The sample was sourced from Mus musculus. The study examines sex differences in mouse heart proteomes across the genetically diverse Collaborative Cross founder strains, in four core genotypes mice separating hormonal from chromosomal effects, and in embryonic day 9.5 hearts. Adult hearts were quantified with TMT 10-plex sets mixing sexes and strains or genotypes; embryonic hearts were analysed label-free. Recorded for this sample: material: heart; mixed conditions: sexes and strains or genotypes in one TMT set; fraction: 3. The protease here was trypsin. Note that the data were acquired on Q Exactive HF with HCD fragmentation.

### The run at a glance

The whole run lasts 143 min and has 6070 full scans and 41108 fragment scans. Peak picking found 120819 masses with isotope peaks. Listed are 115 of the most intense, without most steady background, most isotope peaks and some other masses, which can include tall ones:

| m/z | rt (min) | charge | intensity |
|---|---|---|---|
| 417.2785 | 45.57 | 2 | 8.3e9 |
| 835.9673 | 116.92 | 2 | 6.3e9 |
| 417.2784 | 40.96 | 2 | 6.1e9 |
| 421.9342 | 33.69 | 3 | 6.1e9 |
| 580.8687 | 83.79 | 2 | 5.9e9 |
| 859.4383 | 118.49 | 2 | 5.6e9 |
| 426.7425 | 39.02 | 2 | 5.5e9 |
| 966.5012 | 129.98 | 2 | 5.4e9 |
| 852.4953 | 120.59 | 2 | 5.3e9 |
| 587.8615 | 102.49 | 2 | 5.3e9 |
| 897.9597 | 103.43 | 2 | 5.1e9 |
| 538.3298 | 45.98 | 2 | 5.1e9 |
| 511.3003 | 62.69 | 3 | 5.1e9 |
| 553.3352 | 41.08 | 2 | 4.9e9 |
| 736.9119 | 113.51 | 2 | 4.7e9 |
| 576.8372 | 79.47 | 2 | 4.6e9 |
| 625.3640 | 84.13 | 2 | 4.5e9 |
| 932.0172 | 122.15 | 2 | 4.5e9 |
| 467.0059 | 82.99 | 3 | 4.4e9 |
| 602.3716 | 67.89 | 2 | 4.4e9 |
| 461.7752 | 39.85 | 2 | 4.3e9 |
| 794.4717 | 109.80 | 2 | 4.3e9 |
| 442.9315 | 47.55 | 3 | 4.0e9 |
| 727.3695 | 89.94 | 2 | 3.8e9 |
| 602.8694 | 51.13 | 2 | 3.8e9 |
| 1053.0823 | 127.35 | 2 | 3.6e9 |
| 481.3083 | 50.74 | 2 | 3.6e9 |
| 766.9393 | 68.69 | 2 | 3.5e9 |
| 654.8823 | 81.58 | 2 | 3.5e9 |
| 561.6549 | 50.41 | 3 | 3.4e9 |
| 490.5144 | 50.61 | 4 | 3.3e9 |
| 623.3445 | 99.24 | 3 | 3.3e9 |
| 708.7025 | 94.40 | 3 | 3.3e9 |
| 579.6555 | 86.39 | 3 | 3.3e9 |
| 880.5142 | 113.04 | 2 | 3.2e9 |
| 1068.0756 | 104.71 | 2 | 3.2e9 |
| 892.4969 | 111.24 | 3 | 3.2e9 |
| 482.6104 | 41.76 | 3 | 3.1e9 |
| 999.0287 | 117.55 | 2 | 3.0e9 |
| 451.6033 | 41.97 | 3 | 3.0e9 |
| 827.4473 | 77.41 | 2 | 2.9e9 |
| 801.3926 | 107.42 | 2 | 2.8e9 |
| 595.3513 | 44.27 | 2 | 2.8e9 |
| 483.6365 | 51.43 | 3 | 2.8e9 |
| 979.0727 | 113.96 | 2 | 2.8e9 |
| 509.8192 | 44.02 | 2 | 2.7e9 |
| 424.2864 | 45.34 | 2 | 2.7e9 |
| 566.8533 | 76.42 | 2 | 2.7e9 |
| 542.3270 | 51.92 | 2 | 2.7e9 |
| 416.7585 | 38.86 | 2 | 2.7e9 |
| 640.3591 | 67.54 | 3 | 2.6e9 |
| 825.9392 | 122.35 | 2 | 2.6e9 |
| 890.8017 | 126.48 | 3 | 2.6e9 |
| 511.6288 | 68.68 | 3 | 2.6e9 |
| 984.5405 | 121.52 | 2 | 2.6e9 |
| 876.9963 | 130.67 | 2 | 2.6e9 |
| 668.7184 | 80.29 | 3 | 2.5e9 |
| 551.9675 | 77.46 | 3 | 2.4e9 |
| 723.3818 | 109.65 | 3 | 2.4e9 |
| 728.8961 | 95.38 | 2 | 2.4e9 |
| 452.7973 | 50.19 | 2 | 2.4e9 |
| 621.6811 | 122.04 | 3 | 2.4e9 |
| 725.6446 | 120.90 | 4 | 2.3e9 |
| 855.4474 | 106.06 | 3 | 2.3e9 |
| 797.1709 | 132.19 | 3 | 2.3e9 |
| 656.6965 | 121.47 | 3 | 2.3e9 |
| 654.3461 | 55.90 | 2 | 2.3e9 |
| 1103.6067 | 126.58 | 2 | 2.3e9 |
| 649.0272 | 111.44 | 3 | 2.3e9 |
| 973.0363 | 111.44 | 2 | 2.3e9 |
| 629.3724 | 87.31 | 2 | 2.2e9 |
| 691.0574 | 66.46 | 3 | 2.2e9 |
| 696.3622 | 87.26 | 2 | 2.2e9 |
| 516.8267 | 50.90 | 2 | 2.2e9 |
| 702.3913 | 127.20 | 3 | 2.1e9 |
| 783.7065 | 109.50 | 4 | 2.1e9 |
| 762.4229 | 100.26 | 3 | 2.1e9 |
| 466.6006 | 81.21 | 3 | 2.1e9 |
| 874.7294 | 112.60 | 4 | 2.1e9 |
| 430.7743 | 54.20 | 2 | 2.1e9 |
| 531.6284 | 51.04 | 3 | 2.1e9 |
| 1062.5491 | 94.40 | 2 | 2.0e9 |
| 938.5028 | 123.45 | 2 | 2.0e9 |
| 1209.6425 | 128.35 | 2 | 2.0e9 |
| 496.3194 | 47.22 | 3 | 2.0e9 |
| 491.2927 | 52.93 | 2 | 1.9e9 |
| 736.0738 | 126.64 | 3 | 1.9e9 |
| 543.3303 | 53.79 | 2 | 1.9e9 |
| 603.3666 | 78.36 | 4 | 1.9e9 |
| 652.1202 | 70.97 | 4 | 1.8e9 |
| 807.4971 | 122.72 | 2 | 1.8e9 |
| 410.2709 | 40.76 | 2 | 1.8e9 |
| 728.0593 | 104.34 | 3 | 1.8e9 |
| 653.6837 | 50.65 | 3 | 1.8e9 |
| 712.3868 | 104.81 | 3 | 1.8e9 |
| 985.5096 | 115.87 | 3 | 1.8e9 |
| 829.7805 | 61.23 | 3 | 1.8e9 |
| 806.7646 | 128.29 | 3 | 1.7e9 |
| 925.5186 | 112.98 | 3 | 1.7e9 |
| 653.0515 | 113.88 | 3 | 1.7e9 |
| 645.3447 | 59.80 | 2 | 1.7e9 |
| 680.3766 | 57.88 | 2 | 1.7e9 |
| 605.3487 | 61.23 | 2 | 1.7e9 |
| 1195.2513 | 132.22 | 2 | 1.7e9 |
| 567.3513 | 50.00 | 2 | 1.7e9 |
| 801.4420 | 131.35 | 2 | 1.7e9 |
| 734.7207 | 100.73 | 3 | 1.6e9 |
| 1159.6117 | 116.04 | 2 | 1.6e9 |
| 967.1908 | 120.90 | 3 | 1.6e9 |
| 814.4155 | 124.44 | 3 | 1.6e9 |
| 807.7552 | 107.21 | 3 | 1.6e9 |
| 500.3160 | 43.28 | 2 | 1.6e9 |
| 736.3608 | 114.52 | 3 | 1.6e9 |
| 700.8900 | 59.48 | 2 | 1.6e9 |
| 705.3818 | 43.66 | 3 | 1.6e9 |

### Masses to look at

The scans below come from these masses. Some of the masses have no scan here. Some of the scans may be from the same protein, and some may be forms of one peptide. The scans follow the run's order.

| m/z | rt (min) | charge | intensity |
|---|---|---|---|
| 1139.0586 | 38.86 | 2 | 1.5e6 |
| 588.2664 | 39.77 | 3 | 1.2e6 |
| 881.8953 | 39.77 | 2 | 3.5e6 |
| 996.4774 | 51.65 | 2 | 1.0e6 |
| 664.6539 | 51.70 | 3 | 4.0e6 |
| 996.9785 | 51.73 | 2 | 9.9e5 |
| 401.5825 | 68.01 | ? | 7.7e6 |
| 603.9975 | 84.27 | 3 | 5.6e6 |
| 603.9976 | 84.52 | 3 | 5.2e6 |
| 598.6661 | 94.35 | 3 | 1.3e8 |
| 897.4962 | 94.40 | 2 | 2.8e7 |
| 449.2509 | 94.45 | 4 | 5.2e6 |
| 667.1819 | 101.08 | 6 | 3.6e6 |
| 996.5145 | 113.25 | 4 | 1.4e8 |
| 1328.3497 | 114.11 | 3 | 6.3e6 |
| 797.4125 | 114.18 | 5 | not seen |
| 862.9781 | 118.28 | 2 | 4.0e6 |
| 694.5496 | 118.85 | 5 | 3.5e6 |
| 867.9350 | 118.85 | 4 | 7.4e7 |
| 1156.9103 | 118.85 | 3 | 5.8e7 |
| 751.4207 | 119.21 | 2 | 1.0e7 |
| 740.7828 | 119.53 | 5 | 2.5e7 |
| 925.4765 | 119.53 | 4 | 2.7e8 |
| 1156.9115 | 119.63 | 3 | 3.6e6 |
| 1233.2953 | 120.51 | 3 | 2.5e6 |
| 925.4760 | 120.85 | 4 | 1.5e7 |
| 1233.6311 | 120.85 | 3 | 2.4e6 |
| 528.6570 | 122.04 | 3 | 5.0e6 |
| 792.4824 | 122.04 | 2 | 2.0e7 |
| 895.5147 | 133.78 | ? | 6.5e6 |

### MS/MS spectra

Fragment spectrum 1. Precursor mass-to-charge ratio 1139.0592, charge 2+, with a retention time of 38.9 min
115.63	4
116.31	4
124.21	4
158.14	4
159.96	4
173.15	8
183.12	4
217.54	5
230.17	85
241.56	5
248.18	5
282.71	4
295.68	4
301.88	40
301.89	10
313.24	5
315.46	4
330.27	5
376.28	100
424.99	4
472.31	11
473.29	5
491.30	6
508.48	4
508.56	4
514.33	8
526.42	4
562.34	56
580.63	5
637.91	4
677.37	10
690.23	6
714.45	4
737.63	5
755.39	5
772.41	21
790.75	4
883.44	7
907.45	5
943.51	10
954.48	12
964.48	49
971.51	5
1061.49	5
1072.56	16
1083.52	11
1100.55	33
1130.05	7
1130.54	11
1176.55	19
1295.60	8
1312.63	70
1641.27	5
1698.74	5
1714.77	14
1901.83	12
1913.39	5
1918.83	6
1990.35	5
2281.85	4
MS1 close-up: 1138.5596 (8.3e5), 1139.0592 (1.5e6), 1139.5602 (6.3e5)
Marked peaks:
- 230.17: whole tag
- 376.28: y1+
- 473.29: y2-H2O+
- 491.30: y2+
- 514.33: b2+
- 562.34: y3+
- 677.37: y4+
- 755.39: b4-NH3+
- 772.41: b4+
- 883.44: b5-NH3+
- 907.45: y6+
- 943.51: a6+
- 954.48: b6-NH3+
- 964.48: y7+
- 971.51: b6+
- 1061.49: y8-H2O+
- 1072.56: a7+
- 1083.52: b7-NH3+
- 1100.55: b7+
- 1176.55: y9+
- 1295.60: b9-NH3+
- 1312.63: b9+
- 1714.77: b13+
Match: [+229.1629]-QREEQAEPDGTEDADK[+229.1629] isolated at M+1
Est. probability: 99%
Source protein: Myosin-6 (Myh6, Q02566)

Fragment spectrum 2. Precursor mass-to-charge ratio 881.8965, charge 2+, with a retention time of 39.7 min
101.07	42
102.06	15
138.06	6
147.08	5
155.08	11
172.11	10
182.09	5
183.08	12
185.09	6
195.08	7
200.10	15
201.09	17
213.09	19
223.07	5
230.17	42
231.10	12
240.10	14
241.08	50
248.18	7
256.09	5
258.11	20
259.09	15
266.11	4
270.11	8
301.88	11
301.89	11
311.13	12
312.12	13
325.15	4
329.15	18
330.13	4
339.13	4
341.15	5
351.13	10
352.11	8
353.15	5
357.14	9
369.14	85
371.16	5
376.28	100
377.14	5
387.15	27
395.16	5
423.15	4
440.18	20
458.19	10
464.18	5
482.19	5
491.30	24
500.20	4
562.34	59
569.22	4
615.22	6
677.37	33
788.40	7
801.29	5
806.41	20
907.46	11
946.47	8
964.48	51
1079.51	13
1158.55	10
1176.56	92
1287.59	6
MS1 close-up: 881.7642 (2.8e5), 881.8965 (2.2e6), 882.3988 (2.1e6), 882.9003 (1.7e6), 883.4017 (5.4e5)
Marked peaks:
- 101.07: Imm-Q
- 102.06: a1+
- 172.11: int QA-CO
- 183.08: int AE-H2O
- 185.09: int PD-CO
- 200.10: int QA
- 201.09: int AE
- 213.09: int PD
- 230.17: whole tag
- 231.10: a2+
- 240.10: int EQ-H2O
- 241.08: b2-H2O+
- 258.11: int EQ
- 259.09: b2+
- 270.11: int PDG
- 311.13: int EQA-H2O
- 329.15: int EQA
- 369.14: b3-H2O+
- 371.16: int PDGT
- 376.28: y1+
- 387.15: b3+
- 440.18: b4-H2O+
- 458.19: b4+
- 491.30: y2+
- 500.20: int PDGTE
- 562.34: y3+
- 569.22: b5-H2O+
- 615.22: int PDGTED
- 677.37: y4+
- 788.40: y5-H2O+
- 806.41: y5+
- 907.46: y6+
- 946.47: y7-H2O+
- 964.48: y7+
- 1079.51: y8+
- 1158.55: y9-H2O+
- 1176.56: y9+
- 1287.59: y10-H2O+
Match: EEQAEPDGTEDADK[+229.1629]
Est. probability: 99%
Source protein: Myosin-6 (Myh6, Q02566)

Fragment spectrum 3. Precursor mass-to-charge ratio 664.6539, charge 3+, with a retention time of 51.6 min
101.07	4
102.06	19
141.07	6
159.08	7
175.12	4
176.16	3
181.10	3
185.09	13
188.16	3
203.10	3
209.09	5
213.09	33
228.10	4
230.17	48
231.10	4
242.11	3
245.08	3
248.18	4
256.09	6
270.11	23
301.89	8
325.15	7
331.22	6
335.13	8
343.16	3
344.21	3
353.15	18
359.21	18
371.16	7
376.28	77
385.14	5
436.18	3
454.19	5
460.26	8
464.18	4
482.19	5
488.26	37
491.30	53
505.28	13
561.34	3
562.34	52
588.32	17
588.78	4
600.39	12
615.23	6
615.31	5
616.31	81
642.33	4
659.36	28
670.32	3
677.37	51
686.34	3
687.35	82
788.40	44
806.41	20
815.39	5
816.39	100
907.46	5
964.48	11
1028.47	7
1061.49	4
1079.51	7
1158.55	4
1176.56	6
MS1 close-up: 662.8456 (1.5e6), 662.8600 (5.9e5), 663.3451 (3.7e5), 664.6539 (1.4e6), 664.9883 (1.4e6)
Compared with scan 2, this peptide measures about 229.16 Da heavier. The peaks in common include scan 2's y2+, y3+, y4+, y5+, y6+, y7+, y8+ and y9+. Shifted by that mass: scan 2's b2+ to 488.26, b3+ to 616.31, b4+ to 687.35.
Marked peaks:
- 101.07: Imm-Q
- 102.06: Imm-E
- 141.07: int GT-H2O
- 159.08: int GT
- 185.09: int PD-CO
- 203.10: int TE-CO
- 213.09: int PD
- 230.17: whole tag
- 231.10: int TE
- 245.08: int ED
- 270.11: int PDG
- 331.22: a1+
- 359.21: b1+
- 371.16: int PDGT
- 376.28: y1+
- 460.26: a2+
- 488.26: b2+
- 491.30: y2+
- 562.34: y3+
- 588.32: a3+
- 588.78: y9++
- 615.23: int PDGTED
- 616.31: b3+
- 659.36: y4-H2O+
- 670.32: b4-NH3+
- 677.37: y4+
- 687.35: b4+
- 788.40: y5-H2O+
- 806.41: y5+
- 816.39: b5+
- 907.46: y6+
- 964.48: y7+
- 1028.47: b7+
- 1061.49: y8-H2O+
- 1079.51: y8+
- 1158.55: y9-H2O+
- 1176.56: y9+
Match: [+229.1629]-EEQAEPDGTEDADK[+229.1629]
Est. probability: 99%
Source protein: Myosin-6 (Myh6, Q02566)

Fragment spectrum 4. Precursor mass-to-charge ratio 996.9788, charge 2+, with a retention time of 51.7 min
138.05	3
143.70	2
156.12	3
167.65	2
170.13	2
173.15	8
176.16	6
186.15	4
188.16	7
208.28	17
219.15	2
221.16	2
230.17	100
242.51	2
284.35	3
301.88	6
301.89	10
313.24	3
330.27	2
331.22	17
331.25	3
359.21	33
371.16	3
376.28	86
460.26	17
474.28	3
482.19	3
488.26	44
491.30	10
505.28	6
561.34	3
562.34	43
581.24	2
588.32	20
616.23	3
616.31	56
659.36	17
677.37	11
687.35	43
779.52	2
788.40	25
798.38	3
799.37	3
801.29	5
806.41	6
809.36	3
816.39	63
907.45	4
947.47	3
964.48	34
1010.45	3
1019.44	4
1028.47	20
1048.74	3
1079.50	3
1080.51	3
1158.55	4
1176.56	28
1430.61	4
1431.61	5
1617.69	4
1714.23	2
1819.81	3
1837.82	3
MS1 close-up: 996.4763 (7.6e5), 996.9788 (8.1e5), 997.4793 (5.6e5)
Marked peaks:
- 230.17: whole tag
- 331.22: a1+
- 359.21: b1+
- 371.16: int PDGT
- 376.28: y1+
- 460.26: a2+
- 474.28: y2-NH3+
- 488.26: b2+
- 491.30: y2+
- 562.34: y3+
- 588.32: a3+
- 616.31: b3+
- 659.36: y4-H2O+
- 677.37: y4+
- 687.35: b4+
- 788.40: y5-H2O+
- 798.38: b5-H2O+
- 799.37: b5-NH3+
- 806.41: y5+
- 816.39: b5+
- 907.45: y6+
- 964.48: y7+
- 1010.45: b7-H2O+
- 1028.47: b7+
- 1079.50: y8+
- 1080.51: y8+ M+1
- 1158.55: y9-H2O+
- 1176.56: y9+
- 1430.61: b11+
- 1431.61: b11+ M+1
Match: [+229.1629]-EEQAEPDGTEDADK[+229.1629] isolated at M+1
Est. probability: 99%
Source protein: Myosin-6 (Myh6, Q02566)

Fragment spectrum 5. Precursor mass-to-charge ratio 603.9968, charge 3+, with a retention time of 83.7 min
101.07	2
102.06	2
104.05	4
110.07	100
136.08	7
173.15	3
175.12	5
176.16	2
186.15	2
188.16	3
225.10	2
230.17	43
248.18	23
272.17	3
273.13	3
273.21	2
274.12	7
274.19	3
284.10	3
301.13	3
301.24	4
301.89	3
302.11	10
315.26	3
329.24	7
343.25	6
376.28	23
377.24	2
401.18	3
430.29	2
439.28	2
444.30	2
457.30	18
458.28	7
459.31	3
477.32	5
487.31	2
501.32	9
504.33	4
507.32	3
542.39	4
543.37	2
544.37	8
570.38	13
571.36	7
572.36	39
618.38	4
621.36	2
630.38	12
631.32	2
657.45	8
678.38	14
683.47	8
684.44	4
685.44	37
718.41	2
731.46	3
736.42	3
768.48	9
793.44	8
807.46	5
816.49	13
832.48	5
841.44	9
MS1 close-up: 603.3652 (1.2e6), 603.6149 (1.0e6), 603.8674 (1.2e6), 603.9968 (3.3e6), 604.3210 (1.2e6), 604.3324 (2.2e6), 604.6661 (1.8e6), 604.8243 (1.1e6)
Marked peaks:
- 104.05: Imm-M
- 110.07: Imm-H
- 136.08: Imm-Y
- 230.17: whole tag
- 273.13: int HY-CO
- 301.13: int HY
- 315.26: a1+
- 343.25: b1+
- 376.28: y1+
- 444.30: b2+
- 501.32: b3+
- 507.32: y2+
- 544.37: a4+
- 572.36: b4+
- 621.36: y3+
- 657.45: a5+
- 678.38: y4+
- 685.44: b5+
- 768.48: b6-CH4SO+
- 832.48: b6+
- 841.44: y5+
Match: [+229.1629]-LTGAIM[+15.9949]HYGNMK[+229.1629]
Est. probability: 98%
Source protein: Myosin-6 (Myh6, Q02566)

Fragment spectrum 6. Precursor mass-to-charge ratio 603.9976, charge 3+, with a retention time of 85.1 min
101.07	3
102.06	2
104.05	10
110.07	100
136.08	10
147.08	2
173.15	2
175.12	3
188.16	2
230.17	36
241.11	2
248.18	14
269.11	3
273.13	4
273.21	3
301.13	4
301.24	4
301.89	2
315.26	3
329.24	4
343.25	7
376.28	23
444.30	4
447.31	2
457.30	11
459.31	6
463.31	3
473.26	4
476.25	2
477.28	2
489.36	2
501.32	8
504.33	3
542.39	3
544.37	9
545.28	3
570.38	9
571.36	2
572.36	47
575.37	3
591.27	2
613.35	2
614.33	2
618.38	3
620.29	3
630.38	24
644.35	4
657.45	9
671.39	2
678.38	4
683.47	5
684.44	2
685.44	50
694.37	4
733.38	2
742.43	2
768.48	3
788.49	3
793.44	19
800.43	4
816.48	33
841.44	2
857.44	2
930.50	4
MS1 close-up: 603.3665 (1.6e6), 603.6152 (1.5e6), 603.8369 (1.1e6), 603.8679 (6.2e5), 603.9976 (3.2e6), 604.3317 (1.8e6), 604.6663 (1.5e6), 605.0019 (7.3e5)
The same precursor as scan 5. A modification may sit on another residue here, which would move the fragments between the two sites. Shared peaks include scan 5's b1+, b2+, b3+, b4+, b5+ and y1+.
Marked peaks:
- 104.05: Imm-M
- 110.07: Imm-H
- 136.08: Imm-Y
- 230.17: whole tag
- 241.11: int MH-CO
- 269.11: int MH
- 273.13: int HY-CO
- 301.13: int HY
- 315.26: a1+
- 343.25: b1+
- 376.28: y1+
- 444.30: b2+
- 459.31: y2-CH4SO+
- 477.28: b7++
- 501.32: b3+
- 544.37: a4+
- 572.36: b4+
- 630.38: y4-CH4SO+
- 644.35: b10++
- 657.45: a5+
- 685.44: b5+
- 694.37: y4+
- 788.49: a6+
- 793.44: y5-CH4SO+
- 816.48: b6+
- 857.44: y5+
- 930.50: y6-CH4SO+
Match: [+229.1629]-LTGAIMHYGNM[+15.9949]K[+229.1629]
Est. probability: 99%
Source protein: Myosin-6 (Myh6, Q02566)

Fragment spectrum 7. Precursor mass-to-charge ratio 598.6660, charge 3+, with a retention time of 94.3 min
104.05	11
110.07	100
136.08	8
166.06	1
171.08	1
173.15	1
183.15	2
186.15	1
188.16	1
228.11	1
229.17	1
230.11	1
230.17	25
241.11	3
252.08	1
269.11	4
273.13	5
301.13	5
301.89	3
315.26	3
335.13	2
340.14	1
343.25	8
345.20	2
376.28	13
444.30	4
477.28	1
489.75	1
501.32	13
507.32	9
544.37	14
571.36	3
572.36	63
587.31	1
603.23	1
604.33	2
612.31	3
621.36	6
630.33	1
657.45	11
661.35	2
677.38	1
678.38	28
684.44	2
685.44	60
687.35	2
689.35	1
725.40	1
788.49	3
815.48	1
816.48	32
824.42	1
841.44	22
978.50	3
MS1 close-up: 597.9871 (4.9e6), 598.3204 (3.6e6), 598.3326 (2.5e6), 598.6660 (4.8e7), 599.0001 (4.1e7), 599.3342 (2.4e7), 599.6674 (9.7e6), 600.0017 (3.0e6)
Against scan 5, this peptide measures about 15.99 Da lighter. The peaks in common include that scan's b3+, b4+, b5+, y1+, y2+, y3+, y4+ and y5+. Moved by the same mass: that scan's b6+ to 816.48.
Marked peaks:
- 104.05: Imm-M
- 110.07: Imm-H
- 136.08: Imm-Y
- 230.11: int TGA
- 230.17: whole tag
- 241.11: int MH-CO
- 269.11: int MH
- 273.13: int HY-CO
- 301.13: int HY
- 315.26: a1+
- 335.13: int YGN
- 343.25: b1+
- 376.28: y1+
- 444.30: b2+
- 477.28: b7++
- 489.75: y6++
- 501.32: b3+
- 507.32: y2+
- 544.37: a4+
- 572.36: b4+
- 604.33: y3-NH3+
- 621.36: y3+
- 657.45: a5+
- 661.35: y4-NH3+
- 678.38: y4+
- 685.44: b5+
- 788.49: a6+
- 816.48: b6+
- 824.42: y5-NH3+
- 841.44: y5+
- 978.50: y6+
Match: [+229.1629]-LTGAIMHYGNMK[+229.1629]
Est. probability: 99%
Source protein: Myosin-6 (Myh6, Q02566)

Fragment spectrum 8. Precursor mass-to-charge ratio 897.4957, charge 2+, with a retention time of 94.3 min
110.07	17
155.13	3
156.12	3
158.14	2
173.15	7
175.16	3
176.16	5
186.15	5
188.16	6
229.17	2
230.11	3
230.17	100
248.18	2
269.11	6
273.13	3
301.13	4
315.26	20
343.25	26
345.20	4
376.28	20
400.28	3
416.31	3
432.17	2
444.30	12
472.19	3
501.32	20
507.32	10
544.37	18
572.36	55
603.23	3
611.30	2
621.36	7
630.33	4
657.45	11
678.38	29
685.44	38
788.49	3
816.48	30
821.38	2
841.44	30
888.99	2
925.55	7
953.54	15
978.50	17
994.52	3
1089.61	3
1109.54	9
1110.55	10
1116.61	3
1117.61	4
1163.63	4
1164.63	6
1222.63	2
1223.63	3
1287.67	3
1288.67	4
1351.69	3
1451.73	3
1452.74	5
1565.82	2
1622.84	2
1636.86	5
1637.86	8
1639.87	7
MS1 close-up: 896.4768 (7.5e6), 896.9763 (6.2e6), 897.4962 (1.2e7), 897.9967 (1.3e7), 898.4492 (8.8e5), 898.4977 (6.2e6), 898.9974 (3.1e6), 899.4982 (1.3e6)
The same neutral mass as scan 7, in a different charge state and at about the same time. The peaks in common include scan 7's b5+, b6+, y1+, y2+, y3+, y4+, y5+ and y6+.
Marked peaks:
- 110.07: Imm-H
- 230.11: int TGA
- 230.17: whole tag
- 269.11: int MH
- 273.13: int HY-CO
- 301.13: int HY
- 315.26: a1+
- 343.25: b1+
- 376.28: y1+
- 416.31: a2+
- 432.17: int MHY
- 444.30: b2+
- 472.19: int HYGN
- 501.32: b3+
- 507.32: y2+
- 544.37: a4+
- 572.36: b4+
- 621.36: y3+
- 657.45: a5+
- 678.38: y4+
- 685.44: b5+
- 788.49: a6+
- 816.48: b6+
- 841.44: y5+
- 888.99: p-NH3++
- 925.55: a7+
- 953.54: b7+
- 978.50: y6+
- 1109.54: y7+
- 1110.55: y7+ M+1
- 1116.61: b8+
- 1117.61: b8+ M+1
- 1222.63: y8+
- 1223.63: y8+ M+1
- 1287.67: b10+
- 1288.67: b10+ M+1
- 1451.73: y11+
Match: [+229.1629]-LTGAIMHYGNMK[+229.1629]
Est. probability: 99%
Source protein: Myosin-6 (Myh6, Q02566)

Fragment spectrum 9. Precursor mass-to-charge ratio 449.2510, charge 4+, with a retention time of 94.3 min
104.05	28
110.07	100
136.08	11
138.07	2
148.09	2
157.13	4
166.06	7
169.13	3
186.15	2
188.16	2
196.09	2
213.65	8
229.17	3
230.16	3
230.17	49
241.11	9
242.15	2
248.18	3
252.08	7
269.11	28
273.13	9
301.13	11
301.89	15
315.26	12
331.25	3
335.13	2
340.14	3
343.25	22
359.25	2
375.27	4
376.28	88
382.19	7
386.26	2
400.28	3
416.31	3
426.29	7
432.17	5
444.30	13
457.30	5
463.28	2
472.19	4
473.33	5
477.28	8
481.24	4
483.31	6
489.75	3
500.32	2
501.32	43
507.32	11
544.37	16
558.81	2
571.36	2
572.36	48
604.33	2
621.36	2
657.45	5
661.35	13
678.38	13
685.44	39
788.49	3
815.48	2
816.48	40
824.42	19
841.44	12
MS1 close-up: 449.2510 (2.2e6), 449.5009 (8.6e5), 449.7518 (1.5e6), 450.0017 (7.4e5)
Same neutral mass as scan 7, at another charge and at about the same time. Shared peaks include that scan's b6+, b7++, y1+, y2+, y3+, y4+, y5+ and y6++.
Marked peaks:
- 104.05: Imm-M
- 110.07: Imm-H
- 136.08: Imm-Y
- 230.17: whole tag
- 241.11: int MH-CO
- 242.15: int GAI
- 269.11: int MH
- 273.13: int HY-CO
- 301.13: int HY
- 315.26: a1+
- 335.13: int YGN
- 343.25: b1+
- 359.25: y1-NH3+
- 376.28: y1+
- 382.19: int IMH
- 416.31: a2+
- 426.29: b2-H2O+
- 432.17: int MHY
- 444.30: b2+
- 472.19: int HYGN
- 473.33: a3+
- 477.28: b7++
- 481.24: y6-NH3++
- 483.31: b3-H2O+
- 489.75: y6++
- 501.32: b3+
- 507.32: y2+
- 544.37: a4+
- 558.81: b8++
- 572.36: b4+
- 604.33: y3-NH3+
- 621.36: y3+
- 657.45: a5+
- 661.35: y4-NH3+
- 678.38: y4+
- 685.44: b5+
- 788.49: a6+
- 816.48: b6+
- 824.42: y5-NH3+
- 841.44: y5+
Match: [+229.1629]-LTGAIMHYGNMK[+229.1629]
Est. probability: 99%
Source protein: Myosin-6 (Myh6, Q02566)

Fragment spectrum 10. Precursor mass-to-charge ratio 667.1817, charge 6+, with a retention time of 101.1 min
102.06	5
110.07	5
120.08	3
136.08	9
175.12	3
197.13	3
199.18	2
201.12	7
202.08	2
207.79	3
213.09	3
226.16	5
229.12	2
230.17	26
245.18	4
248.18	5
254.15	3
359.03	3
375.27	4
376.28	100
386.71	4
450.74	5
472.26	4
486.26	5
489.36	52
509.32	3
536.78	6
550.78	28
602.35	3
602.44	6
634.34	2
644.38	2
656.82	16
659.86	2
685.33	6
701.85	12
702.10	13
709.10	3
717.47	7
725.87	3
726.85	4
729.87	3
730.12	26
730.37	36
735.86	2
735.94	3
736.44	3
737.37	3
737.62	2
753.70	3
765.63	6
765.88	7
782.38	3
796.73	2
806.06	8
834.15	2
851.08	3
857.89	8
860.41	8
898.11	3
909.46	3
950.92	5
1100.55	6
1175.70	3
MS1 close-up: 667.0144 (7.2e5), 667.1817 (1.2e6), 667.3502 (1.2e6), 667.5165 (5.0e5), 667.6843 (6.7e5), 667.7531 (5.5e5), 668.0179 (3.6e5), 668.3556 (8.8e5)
Marked peaks:
- 102.06: Imm-E
- 136.08: Imm-Y
- 201.12: int DL-CO
- 202.08: int NS
- 213.09: int PD
- 229.12: int DL
- 230.17: whole tag
- 245.18: y2++
- 376.28: y1+
- 386.71: b4++
- 450.74: b5++
- 486.26: b6++
- 489.36: y2+
- 550.78: b7++
- 602.44: y3+
- 656.82: b9++
- 685.33: b10++
- 717.47: y4+
- 726.85: b11-H2O++
- 735.86: b11++
- 782.38: b17+++
- 806.06: b18+++
- 857.89: b13++
- 860.41: b19+++
- 898.11: b20+++
- 950.92: b15++
- 1100.55: b7+
Match: [+229.1629]-QREEQAEPDGTEDADK[+229.1629]SAYLM[+15.9949]GLNSADLLK[+229.1629]
Est. probability: 99%
Source protein: Myosin-6 (Myh6, Q02566)

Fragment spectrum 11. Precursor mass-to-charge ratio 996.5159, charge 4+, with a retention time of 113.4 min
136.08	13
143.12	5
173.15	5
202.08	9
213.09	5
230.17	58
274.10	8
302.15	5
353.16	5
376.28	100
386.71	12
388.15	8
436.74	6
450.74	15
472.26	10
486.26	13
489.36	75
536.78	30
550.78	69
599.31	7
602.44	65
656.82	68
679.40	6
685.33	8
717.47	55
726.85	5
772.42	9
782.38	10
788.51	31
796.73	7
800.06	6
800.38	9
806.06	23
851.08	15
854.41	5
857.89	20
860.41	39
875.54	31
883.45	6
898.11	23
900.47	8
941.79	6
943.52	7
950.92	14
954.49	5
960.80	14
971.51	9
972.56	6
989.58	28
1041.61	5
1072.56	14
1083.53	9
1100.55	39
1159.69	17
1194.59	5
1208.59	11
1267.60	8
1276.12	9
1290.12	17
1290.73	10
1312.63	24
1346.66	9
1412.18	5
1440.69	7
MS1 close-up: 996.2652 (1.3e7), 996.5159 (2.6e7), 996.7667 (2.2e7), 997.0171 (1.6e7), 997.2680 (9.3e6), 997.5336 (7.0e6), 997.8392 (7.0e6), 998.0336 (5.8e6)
Marked peaks:
- 136.08: Imm-Y
- 202.08: int NS
- 213.09: int PD
- 230.17: whole tag
- 274.10: int DGT
- 302.15: int LMG
- 376.28: y1+
- 386.71: b4++
- 388.15: int NSAD
- 450.74: b5++
- 486.26: b6++
- 489.36: y2+
- 550.78: b7++
- 599.31: b8++
- 602.44: y3+
- 656.82: b9++
- 679.40: int K[+229.1629]SAY
- 685.33: b10++
- 717.47: y4+
- 726.85: b11-H2O++
- 772.42: b4+
- 782.38: b17+++
- 788.51: y5+
- 800.38: b12++
- 806.06: b18+++
- 857.89: b13++
- 860.41: b19+++
- 875.54: y6+
- 883.45: b5-NH3+
- 898.11: b20+++
- 900.47: b5+
- 941.79: b21+++
- 943.52: a6+
- 950.92: b15++
- 954.49: b6-NH3+
- 960.80: b22+++
- 971.51: b6+
- 972.56: y7-NH3+
- 989.58: y7+
- 1041.61: y15++
- 1072.56: a7+
- 1083.53: b7-NH3+
- 1100.55: b7+
- 1159.69: y9+
- 1208.59: b18++
- 1290.12: b19++
- 1290.73: y10+
- 1312.63: b9+
- 1346.66: b20++
- 1412.18: b21++
- 1440.69: b22++
Match: [+229.1629]-QREEQAEPDGTEDADK[+229.1629]SAYLMGLNSADLLK[+229.1629] isolated at M+1
Est. probability: 95%
Source protein: Myosin-6 (Myh6, Q02566)

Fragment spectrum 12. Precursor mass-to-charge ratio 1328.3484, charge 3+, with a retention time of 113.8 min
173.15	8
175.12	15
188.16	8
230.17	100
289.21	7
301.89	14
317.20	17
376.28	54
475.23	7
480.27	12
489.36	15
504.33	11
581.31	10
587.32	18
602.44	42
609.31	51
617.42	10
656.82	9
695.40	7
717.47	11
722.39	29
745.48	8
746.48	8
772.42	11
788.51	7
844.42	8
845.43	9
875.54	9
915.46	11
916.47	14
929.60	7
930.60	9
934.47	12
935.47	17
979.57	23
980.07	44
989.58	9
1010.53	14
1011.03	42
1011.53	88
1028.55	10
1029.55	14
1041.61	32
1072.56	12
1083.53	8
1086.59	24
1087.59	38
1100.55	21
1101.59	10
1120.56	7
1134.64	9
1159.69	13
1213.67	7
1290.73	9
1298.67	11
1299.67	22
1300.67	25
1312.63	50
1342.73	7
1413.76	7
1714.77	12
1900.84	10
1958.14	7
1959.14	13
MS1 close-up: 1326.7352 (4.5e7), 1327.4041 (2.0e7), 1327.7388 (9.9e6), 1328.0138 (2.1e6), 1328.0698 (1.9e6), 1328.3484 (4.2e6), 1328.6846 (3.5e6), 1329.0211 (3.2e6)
Marked peaks:
- 230.17: whole tag
- 376.28: y1+
- 489.36: y2+
- 602.44: y3+
- 656.82: b9++
- 717.47: y4+
- 772.42: b4+
- 788.51: y5+
- 875.54: y6+
- 989.58: y7+
- 1041.61: y15++
- 1072.56: a7+
- 1083.53: b7-NH3+
- 1100.55: b7+
- 1120.56: b16-H2O++
- 1134.64: y17++
- 1159.69: y9+
- 1290.73: y10+
- 1312.63: b9+
- 1714.77: b13+
- 1900.84: b15+
Match: [+229.1629]-QREEQAEPDGTEDADK[+229.1629]SAYLMGLNSADLLK[+229.1629] isolated at M+1
Est. probability: 90%
Source protein: Myosin-6 (Myh6, Q02566)

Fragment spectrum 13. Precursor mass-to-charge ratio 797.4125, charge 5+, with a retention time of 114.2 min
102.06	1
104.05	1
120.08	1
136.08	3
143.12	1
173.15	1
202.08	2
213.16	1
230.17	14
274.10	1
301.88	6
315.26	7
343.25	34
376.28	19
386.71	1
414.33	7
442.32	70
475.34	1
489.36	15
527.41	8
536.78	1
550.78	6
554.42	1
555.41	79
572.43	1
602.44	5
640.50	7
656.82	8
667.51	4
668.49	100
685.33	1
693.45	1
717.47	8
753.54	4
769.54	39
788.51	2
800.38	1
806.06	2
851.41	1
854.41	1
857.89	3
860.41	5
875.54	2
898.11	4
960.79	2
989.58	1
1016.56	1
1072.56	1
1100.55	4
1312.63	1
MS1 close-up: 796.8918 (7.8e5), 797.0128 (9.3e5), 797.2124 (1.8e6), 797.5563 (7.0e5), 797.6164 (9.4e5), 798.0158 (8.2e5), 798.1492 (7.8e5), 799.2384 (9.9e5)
Marked peaks:
- 102.06: Imm-E
- 104.05: Imm-M
- 136.08: Imm-Y
- 230.17: whole tag
- 376.28: y1+
- 386.71: b4++
- 489.36: y2+
- 550.78: b7++
- 602.44: y3+
- 656.82: b9++
- 685.33: b10++
- 717.47: y4+
- 788.51: y5+
- 800.38: b12++
- 806.06: b18+++
- 857.89: b13++
- 860.41: b19+++
- 875.54: y6+
- 898.11: b20+++
- 960.79: b22+++
- 989.58: y7+
- 1072.56: a7+
- 1100.55: b7+
- 1312.63: b9+
Match: [+229.1629]-QREEQAEPDGTEDADK[+229.1629]SAYLMGLNSADLLK[+229.1629] isolated at M+1
Est. probability: 98%
Source protein: Myosin-6 (Myh6, Q02566)

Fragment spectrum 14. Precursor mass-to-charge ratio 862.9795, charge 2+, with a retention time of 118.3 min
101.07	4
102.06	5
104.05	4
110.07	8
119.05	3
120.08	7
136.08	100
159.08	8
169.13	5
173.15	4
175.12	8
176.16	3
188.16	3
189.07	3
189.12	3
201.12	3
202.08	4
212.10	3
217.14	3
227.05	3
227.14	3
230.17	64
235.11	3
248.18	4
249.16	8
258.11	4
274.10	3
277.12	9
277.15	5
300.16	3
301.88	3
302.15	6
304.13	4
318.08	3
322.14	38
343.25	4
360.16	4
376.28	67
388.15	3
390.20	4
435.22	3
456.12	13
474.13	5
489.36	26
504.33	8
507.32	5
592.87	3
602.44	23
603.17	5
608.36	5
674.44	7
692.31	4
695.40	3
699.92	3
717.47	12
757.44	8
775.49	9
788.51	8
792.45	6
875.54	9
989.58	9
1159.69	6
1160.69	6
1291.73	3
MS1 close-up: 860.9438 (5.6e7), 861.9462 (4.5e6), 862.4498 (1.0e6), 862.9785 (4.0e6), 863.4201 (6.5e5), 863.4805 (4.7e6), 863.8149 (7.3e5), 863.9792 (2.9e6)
Compared with scan 10, the neutral mass is about 2273.10 Da lighter. The peaks in common include that scan's y1+, y2+, y3+ and y4+.
Marked peaks:
- 104.05: Imm-M
- 136.08: Imm-Y
- 159.08: b2+
- 189.07: int MG
- 202.08: int NS
- 230.17: whole tag
- 235.11: int AY
- 249.16: int YL-CO
- 274.10: int SAD
- 277.15: int YL
- 300.16: int ADL
- 302.15: int LMG
- 304.13: b3-H2O+
- 322.14: b3+
- 376.28: y1+
- 388.15: int NSAD
- 435.22: b4+
- 489.36: y2+
- 602.44: y3+
- 717.47: y4+
- 788.51: y5+
- 875.54: y6+
- 989.58: y7+
- 1159.69: y9+
- 1160.69: y9+ M+1
Match: SAYLMGLNSADLLK[+229.1629]
Est. probability: 99%
Source protein: Myosin-6 (Myh6, Q02566) (or a close relative)

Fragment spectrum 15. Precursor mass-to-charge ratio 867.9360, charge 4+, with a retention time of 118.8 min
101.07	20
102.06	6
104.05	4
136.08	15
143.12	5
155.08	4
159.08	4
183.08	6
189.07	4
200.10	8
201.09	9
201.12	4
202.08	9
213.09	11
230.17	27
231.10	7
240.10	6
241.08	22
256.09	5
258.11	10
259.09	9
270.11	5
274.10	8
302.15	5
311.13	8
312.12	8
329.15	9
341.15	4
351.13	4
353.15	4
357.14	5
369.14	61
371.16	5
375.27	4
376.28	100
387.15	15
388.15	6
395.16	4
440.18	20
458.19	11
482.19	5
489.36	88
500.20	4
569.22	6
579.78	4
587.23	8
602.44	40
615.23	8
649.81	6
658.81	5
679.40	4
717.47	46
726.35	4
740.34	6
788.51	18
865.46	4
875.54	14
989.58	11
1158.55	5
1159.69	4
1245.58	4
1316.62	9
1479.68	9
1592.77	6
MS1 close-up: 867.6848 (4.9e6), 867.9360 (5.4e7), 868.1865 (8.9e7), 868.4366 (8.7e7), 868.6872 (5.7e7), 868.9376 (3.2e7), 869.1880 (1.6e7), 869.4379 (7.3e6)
Compared with scan 2, the neutral mass is about 1705.94 Da heavier. Recurring here: that scan's b2+, b3+, b4+ and y1+.
Marked peaks:
- 101.07: Imm-Q
- 102.06: a1+
- 104.05: Imm-M
- 136.08: Imm-Y
- 159.08: int GT
- 183.08: int AE-H2O
- 189.07: int MG
- 200.10: int QA
- 201.09: int AE
- 202.08: int NS
- 213.09: int PD
- 230.17: whole tag
- 231.10: a2+
- 240.10: int EQ-H2O
- 241.08: b2-H2O+
- 256.09: int DGT-H2O
- 258.11: int EQ
- 259.09: b2+
- 270.11: int PDG
- 274.10: int DGT
- 302.15: int LMG
- 311.13: int EQA-H2O
- 329.15: int EQA
- 369.14: b3-H2O+
- 371.16: int PDGT
- 376.28: y1+
- 387.15: b3+
- 388.15: int NSAD
- 440.18: b4-H2O+
- 458.19: b4+
- 489.36: y2+
- 500.20: int PDGTE
- 569.22: b5-H2O+
- 587.23: b5+
- 602.44: y3+
- 615.23: int PDGTED
- 679.40: int K[+229.1629]SAY
- 717.47: y4+
- 788.51: y5+
- 875.54: y6+
- 989.58: y7+
- 1159.69: y9+
Match: EEQAEPDGTEDADK[+229.1629]SAYLMGLNSADLLK[+229.1629]
Est. probability: 90%
Source protein: Myosin-6 (Myh6, Q02566)

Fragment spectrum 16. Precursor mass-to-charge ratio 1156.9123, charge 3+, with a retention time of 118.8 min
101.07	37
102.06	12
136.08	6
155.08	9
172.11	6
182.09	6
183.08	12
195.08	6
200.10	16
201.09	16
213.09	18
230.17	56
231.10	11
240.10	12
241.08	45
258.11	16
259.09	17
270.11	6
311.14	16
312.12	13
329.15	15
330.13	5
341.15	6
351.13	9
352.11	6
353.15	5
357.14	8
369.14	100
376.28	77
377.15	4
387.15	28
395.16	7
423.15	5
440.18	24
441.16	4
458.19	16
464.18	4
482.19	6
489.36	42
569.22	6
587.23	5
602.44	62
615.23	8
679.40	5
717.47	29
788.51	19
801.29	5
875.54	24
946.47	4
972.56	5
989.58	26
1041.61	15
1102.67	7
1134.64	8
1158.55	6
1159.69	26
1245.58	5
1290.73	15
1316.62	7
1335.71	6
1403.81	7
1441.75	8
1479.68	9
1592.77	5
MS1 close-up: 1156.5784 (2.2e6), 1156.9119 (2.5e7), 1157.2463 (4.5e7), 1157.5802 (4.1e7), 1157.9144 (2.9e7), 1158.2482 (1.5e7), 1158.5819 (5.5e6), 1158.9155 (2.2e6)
Same neutral mass as scan 15, at another charge and at about the same time. Shared peaks include that scan's y1+, y2+, y3+, y4+, y5+, y6+, y7+ and y9+.
Marked peaks:
- 101.07: Imm-Q
- 102.06: a1+
- 136.08: Imm-Y
- 172.11: int QA-CO
- 183.08: int AE-H2O
- 200.10: int QA
- 201.09: int AE
- 213.09: int PD
- 230.17: whole tag
- 231.10: a2+
- 240.10: int EQ-H2O
- 241.08: b2-H2O+
- 258.11: int EQ
- 259.09: b2+
- 270.11: int PDG
- 311.14: int EQA-H2O
- 329.15: int EQA
- 369.14: b3-H2O+
- 376.28: y1+
- 387.15: b3+
- 440.18: b4-H2O+
- 441.16: b4-NH3+
- 458.19: b4+
- 489.36: y2+
- 569.22: b5-H2O+
- 587.23: b5+
- 602.44: y3+
- 615.23: int PDGTED
- 679.40: int K[+229.1629]SAY
- 717.47: y4+
- 788.51: y5+
- 875.54: y6+
- 972.56: y7-NH3+
- 989.58: y7+
- 1041.61: y15++
- 1102.67: y8+
- 1134.64: y17++
- 1159.69: y9+
- 1290.73: y10+
- 1335.71: y21++
- 1403.81: y11+
- 1441.75: y23++
Match: EEQAEPDGTEDADK[+229.1629]SAYLMGLNSADLLK[+229.1629]
Est. probability: 99%
Source protein: Myosin-6 (Myh6, Q02566)

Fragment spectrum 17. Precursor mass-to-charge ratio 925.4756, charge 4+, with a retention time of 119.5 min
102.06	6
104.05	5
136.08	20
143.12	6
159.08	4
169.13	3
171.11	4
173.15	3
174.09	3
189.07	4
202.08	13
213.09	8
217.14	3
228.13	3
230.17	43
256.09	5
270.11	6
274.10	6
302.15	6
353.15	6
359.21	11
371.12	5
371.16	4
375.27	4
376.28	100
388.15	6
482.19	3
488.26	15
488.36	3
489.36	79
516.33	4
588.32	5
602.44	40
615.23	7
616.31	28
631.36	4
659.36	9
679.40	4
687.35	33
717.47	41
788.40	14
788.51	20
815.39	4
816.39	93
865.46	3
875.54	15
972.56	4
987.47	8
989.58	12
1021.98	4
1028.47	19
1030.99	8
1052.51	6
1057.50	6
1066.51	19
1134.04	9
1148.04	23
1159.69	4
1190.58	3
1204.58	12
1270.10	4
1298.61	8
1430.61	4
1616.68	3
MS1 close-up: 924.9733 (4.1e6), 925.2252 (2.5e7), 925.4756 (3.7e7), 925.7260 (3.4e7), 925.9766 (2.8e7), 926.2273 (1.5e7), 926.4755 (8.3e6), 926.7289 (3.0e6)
Marked peaks:
- 102.06: Imm-E
- 104.05: Imm-M
- 136.08: Imm-Y
- 143.12: int GL-CO
- 159.08: int GT
- 171.11: int GL
- 174.09: int NS-CO
- 189.07: int MG
- 202.08: int NS
- 213.09: int PD
- 228.13: int LN
- 230.17: whole tag
- 256.09: int DGT-H2O
- 270.11: int PDG
- 274.10: int DGT
- 302.15: int LMG
- 359.21: b1+
- 371.16: int PDGT
- 376.28: y1+
- 388.15: int NSAD
- 488.26: b2+
- 489.36: y2+
- 516.33: int K[+229.1629]SA
- 588.32: a3+
- 602.44: y3+
- 615.23: int PDGTED
- 616.31: b3+
- 631.36: int ADK[+229.1629]S
- 659.36: a4+
- 679.40: int K[+229.1629]SAY
- 687.35: b4+
- 717.47: y4+
- 788.40: a5+
- 788.51: y5+
- 816.39: b5+
- 875.54: y6+
- 972.56: y7-NH3+
- 987.47: b14++
- 989.58: y7+
- 1021.98: b15-H2O++
- 1028.47: b7+
- 1030.99: b15++
- 1057.50: b16-H2O++
- 1066.51: b16++
- 1148.04: b17++
- 1159.69: y9+
- 1204.58: b18++
- 1270.10: b19++
- 1298.61: b20++
- 1430.61: b11+
- 1616.68: b13+
Match: [+229.1629]-EEQAEPDGTEDADK[+229.1629]SAYLMGLNSADLLK[+229.1629] isolated at M+1
Est. probability: 99%
Source protein: Myosin-6 (Myh6, Q02566)

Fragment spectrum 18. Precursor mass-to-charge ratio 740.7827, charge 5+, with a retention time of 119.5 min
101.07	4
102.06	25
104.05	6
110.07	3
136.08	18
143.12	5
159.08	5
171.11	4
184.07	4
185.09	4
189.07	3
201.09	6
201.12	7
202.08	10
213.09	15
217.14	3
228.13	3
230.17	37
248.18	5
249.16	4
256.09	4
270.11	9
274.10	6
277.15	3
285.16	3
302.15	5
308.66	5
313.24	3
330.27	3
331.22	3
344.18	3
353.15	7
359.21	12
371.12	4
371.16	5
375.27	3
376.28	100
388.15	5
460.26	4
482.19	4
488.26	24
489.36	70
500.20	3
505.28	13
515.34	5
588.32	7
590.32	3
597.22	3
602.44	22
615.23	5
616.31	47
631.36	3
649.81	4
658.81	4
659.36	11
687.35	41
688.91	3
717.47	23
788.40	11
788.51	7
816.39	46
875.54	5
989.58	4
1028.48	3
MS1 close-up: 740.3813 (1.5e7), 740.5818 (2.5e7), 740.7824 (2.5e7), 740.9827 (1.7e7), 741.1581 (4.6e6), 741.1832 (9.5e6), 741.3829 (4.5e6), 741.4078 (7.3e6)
Marked peaks:
- 101.07: Imm-Q
- 102.06: Imm-E
- 104.05: Imm-M
- 136.08: Imm-Y
- 143.12: int GL-CO
- 159.08: int GT
- 171.11: int GL
- 184.07: int NS-H2O
- 185.09: int PD-CO
- 189.07: int MG
- 201.09: int AE
- 202.08: int NS
- 213.09: int PD
- 228.13: int LN
- 230.17: whole tag
- 249.16: int YL-CO
- 256.09: int DGT-H2O
- 270.11: int PDG
- 274.10: int DGT
- 277.15: int YL
- 285.16: int GLN
- 302.15: int LMG
- 331.22: a1+
- 359.21: b1+
- 371.16: int PDGT
- 376.28: y1+
- 388.15: int NSAD
- 460.26: a2+
- 488.26: b2+
- 489.36: y2+
- 500.20: int PDGTE
- 588.32: a3+
- 602.44: y3+
- 615.23: int PDGTED
- 616.31: b3+
- 631.36: int ADK[+229.1629]S
- 659.36: a4+
- 687.35: b4+
- 717.47: y4+
- 788.40: a5+
- 788.51: y5+
- 816.39: b5+
- 875.54: y6+
- 989.58: y7+
- 1028.48: b7+
Match: [+229.1629]-EEQAEPDGTEDADK[+229.1629]SAYLMGLNSADLLK[+229.1629] isolated at M+2
Est. probability: 90%
Source protein: Myosin-6 (Myh6, Q02566)

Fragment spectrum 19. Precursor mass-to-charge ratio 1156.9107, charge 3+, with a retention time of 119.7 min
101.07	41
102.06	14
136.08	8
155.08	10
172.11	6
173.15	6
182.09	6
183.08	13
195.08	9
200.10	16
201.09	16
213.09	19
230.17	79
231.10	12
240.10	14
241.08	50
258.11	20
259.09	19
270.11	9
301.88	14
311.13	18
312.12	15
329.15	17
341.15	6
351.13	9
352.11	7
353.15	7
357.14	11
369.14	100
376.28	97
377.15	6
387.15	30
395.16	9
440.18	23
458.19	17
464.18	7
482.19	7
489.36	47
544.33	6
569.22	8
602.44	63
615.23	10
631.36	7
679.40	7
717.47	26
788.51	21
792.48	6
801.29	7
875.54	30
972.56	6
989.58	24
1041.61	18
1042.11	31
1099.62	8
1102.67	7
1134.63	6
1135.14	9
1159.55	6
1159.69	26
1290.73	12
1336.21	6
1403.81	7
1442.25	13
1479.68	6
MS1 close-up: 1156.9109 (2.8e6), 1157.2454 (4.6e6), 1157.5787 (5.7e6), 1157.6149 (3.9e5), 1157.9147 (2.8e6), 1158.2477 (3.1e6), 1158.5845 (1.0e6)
The same neutral mass as scan 15, in a different charge state. Recurring here: scan 15's y1+, y2+, y3+, y4+, y5+, y6+, y7+ and y9+.
Marked peaks:
- 101.07: Imm-Q
- 102.06: a1+
- 136.08: Imm-Y
- 172.11: int QA-CO
- 183.08: int AE-H2O
- 200.10: int QA
- 201.09: int AE
- 213.09: int PD
- 230.17: whole tag
- 231.10: a2+
- 240.10: int EQ-H2O
- 241.08: b2-H2O+
- 258.11: int EQ
- 259.09: b2+
- 270.11: int PDG
- 311.13: int EQA-H2O
- 329.15: int EQA
- 369.14: b3-H2O+
- 376.28: y1+
- 387.15: b3+
- 440.18: b4-H2O+
- 458.19: b4+
- 489.36: y2+
- 544.33: int ADK[+229.1629]
- 569.22: b5-H2O+
- 602.44: y3+
- 615.23: int PDGTED
- 631.36: int ADK[+229.1629]S
- 679.40: int K[+229.1629]SAY
- 717.47: y4+
- 788.51: y5+
- 875.54: y6+
- 972.56: y7-NH3+
- 989.58: y7+
- 1041.61: y15++
- 1042.11: y15++ M+1
- 1102.67: y8+
- 1134.63: y17++
- 1135.14: y17++ M+1
- 1159.69: y9+
- 1290.73: y10+
- 1403.81: y11+
Match: EEQAEPDGTEDADK[+229.1629]SAYLMGLNSADLLK[+229.1629]
Est. probability: 99%
Source protein: Myosin-6 (Myh6, Q02566)

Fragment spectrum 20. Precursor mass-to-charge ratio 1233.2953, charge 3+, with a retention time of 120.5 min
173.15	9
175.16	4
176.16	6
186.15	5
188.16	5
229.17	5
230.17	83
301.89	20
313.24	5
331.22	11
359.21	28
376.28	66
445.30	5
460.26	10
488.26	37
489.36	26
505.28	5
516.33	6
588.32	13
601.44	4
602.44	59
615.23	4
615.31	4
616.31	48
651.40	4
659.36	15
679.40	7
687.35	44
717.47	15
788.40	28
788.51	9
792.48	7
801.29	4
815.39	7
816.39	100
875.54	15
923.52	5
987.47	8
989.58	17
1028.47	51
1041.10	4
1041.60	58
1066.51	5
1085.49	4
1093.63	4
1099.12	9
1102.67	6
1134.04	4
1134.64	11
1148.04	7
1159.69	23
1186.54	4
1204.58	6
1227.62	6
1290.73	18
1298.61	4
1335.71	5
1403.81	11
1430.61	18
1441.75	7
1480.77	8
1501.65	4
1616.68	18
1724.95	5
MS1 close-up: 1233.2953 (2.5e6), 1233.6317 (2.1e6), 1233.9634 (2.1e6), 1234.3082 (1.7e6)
Relative to scan 16, the neutral mass is about 229.15 Da heavier. The peaks in common include that scan's y8+, y9+, y10+, y11+, y15++, y17++, y21++ and y23++. Moved by the same mass: scan 16's b3+ to 616.31, b4+ to 687.35, b5+ to 816.39.
Marked peaks:
- 230.17: whole tag
- 331.22: a1+
- 359.21: b1+
- 376.28: y1+
- 445.30: int K[+229.1629]S
- 460.26: a2+
- 488.26: b2+
- 489.36: y2+
- 516.33: int K[+229.1629]SA
- 588.32: a3+
- 602.44: y3+
- 615.23: int PDGTED
- 616.31: b3+
- 659.36: a4+
- 679.40: int K[+229.1629]SAY
- 687.35: b4+
- 717.47: y4+
- 788.40: a5+
- 788.51: y5+
- 816.39: b5+
- 875.54: y6+
- 987.47: b14++
- 989.58: y7+
- 1028.47: b7+
- 1041.60: y15++
- 1066.51: b16++
- 1085.49: b8+
- 1099.12: y16++
- 1102.67: y8+
- 1134.64: y17++
- 1148.04: b17++
- 1159.69: y9+
- 1186.54: b9+
- 1204.58: b18++
- 1227.62: p-NH3+++
- 1290.73: y10+
- 1298.61: b20++
- 1335.71: y21++
- 1403.81: y11+
- 1430.61: b11+
- 1441.75: y23++
- 1501.65: b12+
- 1616.68: b13+
- 1724.95: y14+
Match: [+229.1629]-EEQAEPDGTEDADK[+229.1629]SAYLMGLNSADLLK[+229.1629]
Est. probability: 99%
Source protein: Myosin-6 (Myh6, Q02566)

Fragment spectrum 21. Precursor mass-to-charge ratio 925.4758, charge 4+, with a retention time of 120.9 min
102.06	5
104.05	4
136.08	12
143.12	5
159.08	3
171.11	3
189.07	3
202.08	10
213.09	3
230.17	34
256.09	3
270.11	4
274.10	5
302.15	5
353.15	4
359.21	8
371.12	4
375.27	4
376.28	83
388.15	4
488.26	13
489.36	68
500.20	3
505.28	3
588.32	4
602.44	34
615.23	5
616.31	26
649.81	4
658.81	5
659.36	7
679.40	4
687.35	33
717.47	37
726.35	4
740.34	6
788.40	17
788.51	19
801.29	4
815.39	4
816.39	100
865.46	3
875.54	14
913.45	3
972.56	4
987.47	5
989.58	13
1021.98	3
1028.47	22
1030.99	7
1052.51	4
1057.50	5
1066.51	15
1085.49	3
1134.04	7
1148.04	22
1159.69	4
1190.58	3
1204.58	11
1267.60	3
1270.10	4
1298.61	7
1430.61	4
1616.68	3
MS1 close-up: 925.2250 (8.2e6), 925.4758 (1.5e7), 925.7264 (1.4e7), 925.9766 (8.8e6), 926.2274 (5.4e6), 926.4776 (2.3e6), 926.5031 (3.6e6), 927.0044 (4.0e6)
Marked peaks:
- 102.06: Imm-E
- 104.05: Imm-M
- 136.08: Imm-Y
- 143.12: int GL-CO
- 159.08: int GT
- 171.11: int GL
- 189.07: int MG
- 202.08: int NS
- 213.09: int PD
- 230.17: whole tag
- 256.09: int DGT-H2O
- 270.11: int PDG
- 274.10: int DGT
- 302.15: int LMG
- 359.21: b1+
- 376.28: y1+
- 388.15: int NSAD
- 488.26: b2+
- 489.36: y2+
- 500.20: int PDGTE
- 588.32: a3+
- 602.44: y3+
- 615.23: int PDGTED
- 616.31: b3+
- 659.36: a4+
- 679.40: int K[+229.1629]SAY
- 687.35: b4+
- 717.47: y4+
- 788.40: a5+
- 788.51: y5+
- 816.39: b5+
- 875.54: y6+
- 913.45: b6+
- 972.56: y7-NH3+
- 987.47: b14++
- 989.58: y7+
- 1021.98: b15-H2O++
- 1028.47: b7+
- 1030.99: b15++
- 1057.50: b16-H2O++
- 1066.51: b16++
- 1085.49: b8+
- 1148.04: b17++
- 1159.69: y9+
- 1204.58: b18++
- 1270.10: b19++
- 1298.61: b20++
- 1430.61: b11+
- 1616.68: b13+
Match: [+229.1629]-EEQAEPDGTEDADK[+229.1629]SAYLMGLNSADLLK[+229.1629] isolated at M+1
Est. probability: 99%
Source protein: Myosin-6 (Myh6, Q02566)

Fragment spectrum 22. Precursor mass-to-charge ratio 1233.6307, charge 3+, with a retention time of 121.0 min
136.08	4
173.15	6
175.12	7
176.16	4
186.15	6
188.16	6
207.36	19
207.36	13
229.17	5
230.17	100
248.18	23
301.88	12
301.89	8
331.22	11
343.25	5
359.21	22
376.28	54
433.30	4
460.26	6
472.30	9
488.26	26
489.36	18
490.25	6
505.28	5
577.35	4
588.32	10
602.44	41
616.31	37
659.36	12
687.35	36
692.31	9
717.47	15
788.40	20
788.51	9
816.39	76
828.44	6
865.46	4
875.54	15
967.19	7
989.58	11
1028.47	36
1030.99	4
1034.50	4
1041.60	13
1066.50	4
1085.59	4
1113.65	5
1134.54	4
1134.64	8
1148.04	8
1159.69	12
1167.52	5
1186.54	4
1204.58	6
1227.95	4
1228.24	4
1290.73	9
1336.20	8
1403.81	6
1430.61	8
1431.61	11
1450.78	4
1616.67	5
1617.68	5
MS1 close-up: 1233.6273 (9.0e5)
Marked peaks:
- 136.08: Imm-Y
- 230.17: whole tag
- 331.22: a1+
- 359.21: b1+
- 376.28: y1+
- 460.26: a2+
- 488.26: b2+
- 489.36: y2+
- 588.32: a3+
- 602.44: y3+
- 616.31: b3+
- 659.36: a4+
- 687.35: b4+
- 717.47: y4+
- 788.40: a5+
- 788.51: y5+
- 816.39: b5+
- 875.54: y6+
- 989.58: y7+
- 1028.47: b7+
- 1030.99: b15++
- 1041.60: y15++
- 1066.50: b16++
- 1134.64: y17++
- 1148.04: b17++
- 1159.69: y9+
- 1186.54: b9+
- 1204.58: b18++
- 1290.73: y10+
- 1403.81: y11+
- 1430.61: b11+
- 1431.61: b11+ M+1
- 1616.67: b13+
- 1617.68: b13+ M+1
Match: [+229.1629]-EEQAEPDGTEDADK[+229.1629]SAYLMGLNSADLLK[+229.1629] isolated at M+1
Est. probability: 99%
Source protein: Myosin-6 (Myh6, Q02566)

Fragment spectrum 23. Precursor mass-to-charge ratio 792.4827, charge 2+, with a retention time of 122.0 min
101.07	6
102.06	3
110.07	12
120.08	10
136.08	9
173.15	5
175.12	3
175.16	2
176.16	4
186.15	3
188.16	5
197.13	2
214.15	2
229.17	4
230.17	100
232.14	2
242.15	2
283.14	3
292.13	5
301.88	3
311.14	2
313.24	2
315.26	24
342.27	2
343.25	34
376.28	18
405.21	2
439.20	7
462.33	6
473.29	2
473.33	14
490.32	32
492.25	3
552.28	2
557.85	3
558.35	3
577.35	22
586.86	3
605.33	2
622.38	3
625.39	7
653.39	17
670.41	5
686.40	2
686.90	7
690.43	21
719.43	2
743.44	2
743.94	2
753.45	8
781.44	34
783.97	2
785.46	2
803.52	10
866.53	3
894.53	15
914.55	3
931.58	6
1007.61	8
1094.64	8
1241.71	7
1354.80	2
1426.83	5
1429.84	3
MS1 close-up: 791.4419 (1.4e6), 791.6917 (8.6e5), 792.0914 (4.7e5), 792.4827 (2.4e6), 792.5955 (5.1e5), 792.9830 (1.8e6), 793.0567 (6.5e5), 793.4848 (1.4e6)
Marked peaks:
- 101.07: Imm-Q
- 120.08: Imm-F
- 136.08: Imm-Y
- 214.15: int QI-CO
- 230.17: whole tag
- 242.15: int QI
- 283.14: int FY-CO
- 292.13: int YQ
- 311.14: int FY
- 315.26: a1+
- 343.25: b1+
- 376.28: y1+
- 405.21: int YQI
- 439.20: int FYQ
- 462.33: a2+
- 473.29: y2-NH3+
- 490.32: b2+
- 552.28: int FYQI
- 577.35: y3+
- 625.39: a3+
- 653.39: b3+
- 690.43: y4+
- 753.45: a4+
- 781.44: b4+
- 783.97: p-NH3++
- 803.52: y5+
- 866.53: a5+
- 894.53: b5+
- 914.55: y6-NH3+
- 931.58: y6+
- 1007.61: b6+
- 1094.64: b7+
- 1241.71: y8+
Match: [+229.1629]-IFYQILSNK[+229.1629]
Est. probability: 99%
Source protein: Myosin-6 (Myh6, Q02566) (or a close relative)

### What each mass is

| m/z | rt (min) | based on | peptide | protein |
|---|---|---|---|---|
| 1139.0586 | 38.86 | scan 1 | [+229.1629]-QREEQAEPDGTEDADK[+229.1629] isolated at M+1 | Myh6 |
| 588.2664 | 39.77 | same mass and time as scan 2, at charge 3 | EEQAEPDGTEDADK[+229.1629] | Myh6 |
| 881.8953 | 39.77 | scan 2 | EEQAEPDGTEDADK[+229.1629] | Myh6 |
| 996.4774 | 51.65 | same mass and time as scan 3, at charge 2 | [+229.1629]-EEQAEPDGTEDADK[+229.1629] | Myh6 |
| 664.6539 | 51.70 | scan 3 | [+229.1629]-EEQAEPDGTEDADK[+229.1629] | Myh6 |
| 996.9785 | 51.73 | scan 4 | [+229.1629]-EEQAEPDGTEDADK[+229.1629] isolated at M+1 | Myh6 |
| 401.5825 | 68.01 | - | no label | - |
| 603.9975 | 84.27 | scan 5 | [+229.1629]-LTGAIM[+15.9949]HYGNMK[+229.1629] | Myh6 |
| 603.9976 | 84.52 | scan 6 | [+229.1629]-LTGAIMHYGNM[+15.9949]K[+229.1629] | Myh6 |
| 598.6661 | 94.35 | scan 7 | [+229.1629]-LTGAIMHYGNMK[+229.1629] | Myh6 |
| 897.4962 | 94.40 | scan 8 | [+229.1629]-LTGAIMHYGNMK[+229.1629] | Myh6 |
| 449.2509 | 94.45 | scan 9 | [+229.1629]-LTGAIMHYGNMK[+229.1629] | Myh6 |
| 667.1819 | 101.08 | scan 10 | [+229.1629]-QREEQAEPDGTEDADK[+229.1629]SAYLM[+15.9949]GLNSADLLK[+229.1629] | Myh6 |
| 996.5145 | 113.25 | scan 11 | [+229.1629]-QREEQAEPDGTEDADK[+229.1629]SAYLMGLNSADLLK[+229.1629] isolated at M+1 | Myh6 |
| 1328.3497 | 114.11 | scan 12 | [+229.1629]-QREEQAEPDGTEDADK[+229.1629]SAYLMGLNSADLLK[+229.1629] isolated at M+1 | Myh6 |
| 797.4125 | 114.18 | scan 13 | [+229.1629]-QREEQAEPDGTEDADK[+229.1629]SAYLMGLNSADLLK[+229.1629] isolated at M+1 | Myh6 |
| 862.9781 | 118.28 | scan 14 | SAYLMGLNSADLLK[+229.1629] | Myh6 (or a close relative) |
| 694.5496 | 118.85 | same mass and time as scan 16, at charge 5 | EEQAEPDGTEDADK[+229.1629]SAYLMGLNSADLLK[+229.1629] | Myh6 |
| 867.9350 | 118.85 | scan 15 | EEQAEPDGTEDADK[+229.1629]SAYLMGLNSADLLK[+229.1629] | Myh6 |
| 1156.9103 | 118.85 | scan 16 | EEQAEPDGTEDADK[+229.1629]SAYLMGLNSADLLK[+229.1629] | Myh6 |
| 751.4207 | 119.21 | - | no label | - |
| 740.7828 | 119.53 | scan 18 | [+229.1629]-EEQAEPDGTEDADK[+229.1629]SAYLMGLNSADLLK[+229.1629] isolated at M+2 | Myh6 |
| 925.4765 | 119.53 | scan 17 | [+229.1629]-EEQAEPDGTEDADK[+229.1629]SAYLMGLNSADLLK[+229.1629] isolated at M+1 | Myh6 |
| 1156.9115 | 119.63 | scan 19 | EEQAEPDGTEDADK[+229.1629]SAYLMGLNSADLLK[+229.1629] | Myh6 |
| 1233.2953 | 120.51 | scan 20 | [+229.1629]-EEQAEPDGTEDADK[+229.1629]SAYLMGLNSADLLK[+229.1629] | Myh6 |
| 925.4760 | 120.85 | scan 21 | [+229.1629]-EEQAEPDGTEDADK[+229.1629]SAYLMGLNSADLLK[+229.1629] isolated at M+1 | Myh6 |
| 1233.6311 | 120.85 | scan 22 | [+229.1629]-EEQAEPDGTEDADK[+229.1629]SAYLMGLNSADLLK[+229.1629] isolated at M+1 | Myh6 |
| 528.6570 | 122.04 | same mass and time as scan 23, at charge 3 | [+229.1629]-IFYQILSNK[+229.1629] | Myh6 (or a close relative) |
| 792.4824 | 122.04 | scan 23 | [+229.1629]-IFYQILSNK[+229.1629] | Myh6 (or a close relative) |
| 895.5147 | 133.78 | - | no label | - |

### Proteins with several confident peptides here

- Scans 1, 2, 3, 4, 5, 6, 7, 8, 9, 10, 11, 12, 13, 14, 15, 16, 17, 18, 19, 20, 21, 22 and 23: 7 peptides of Myosin-6 (Myh6, Q02566). These scans cover residues 286-294, 353-364 and 369-398 of its 1938 residues. 2 of the peptides could also come from a close relative.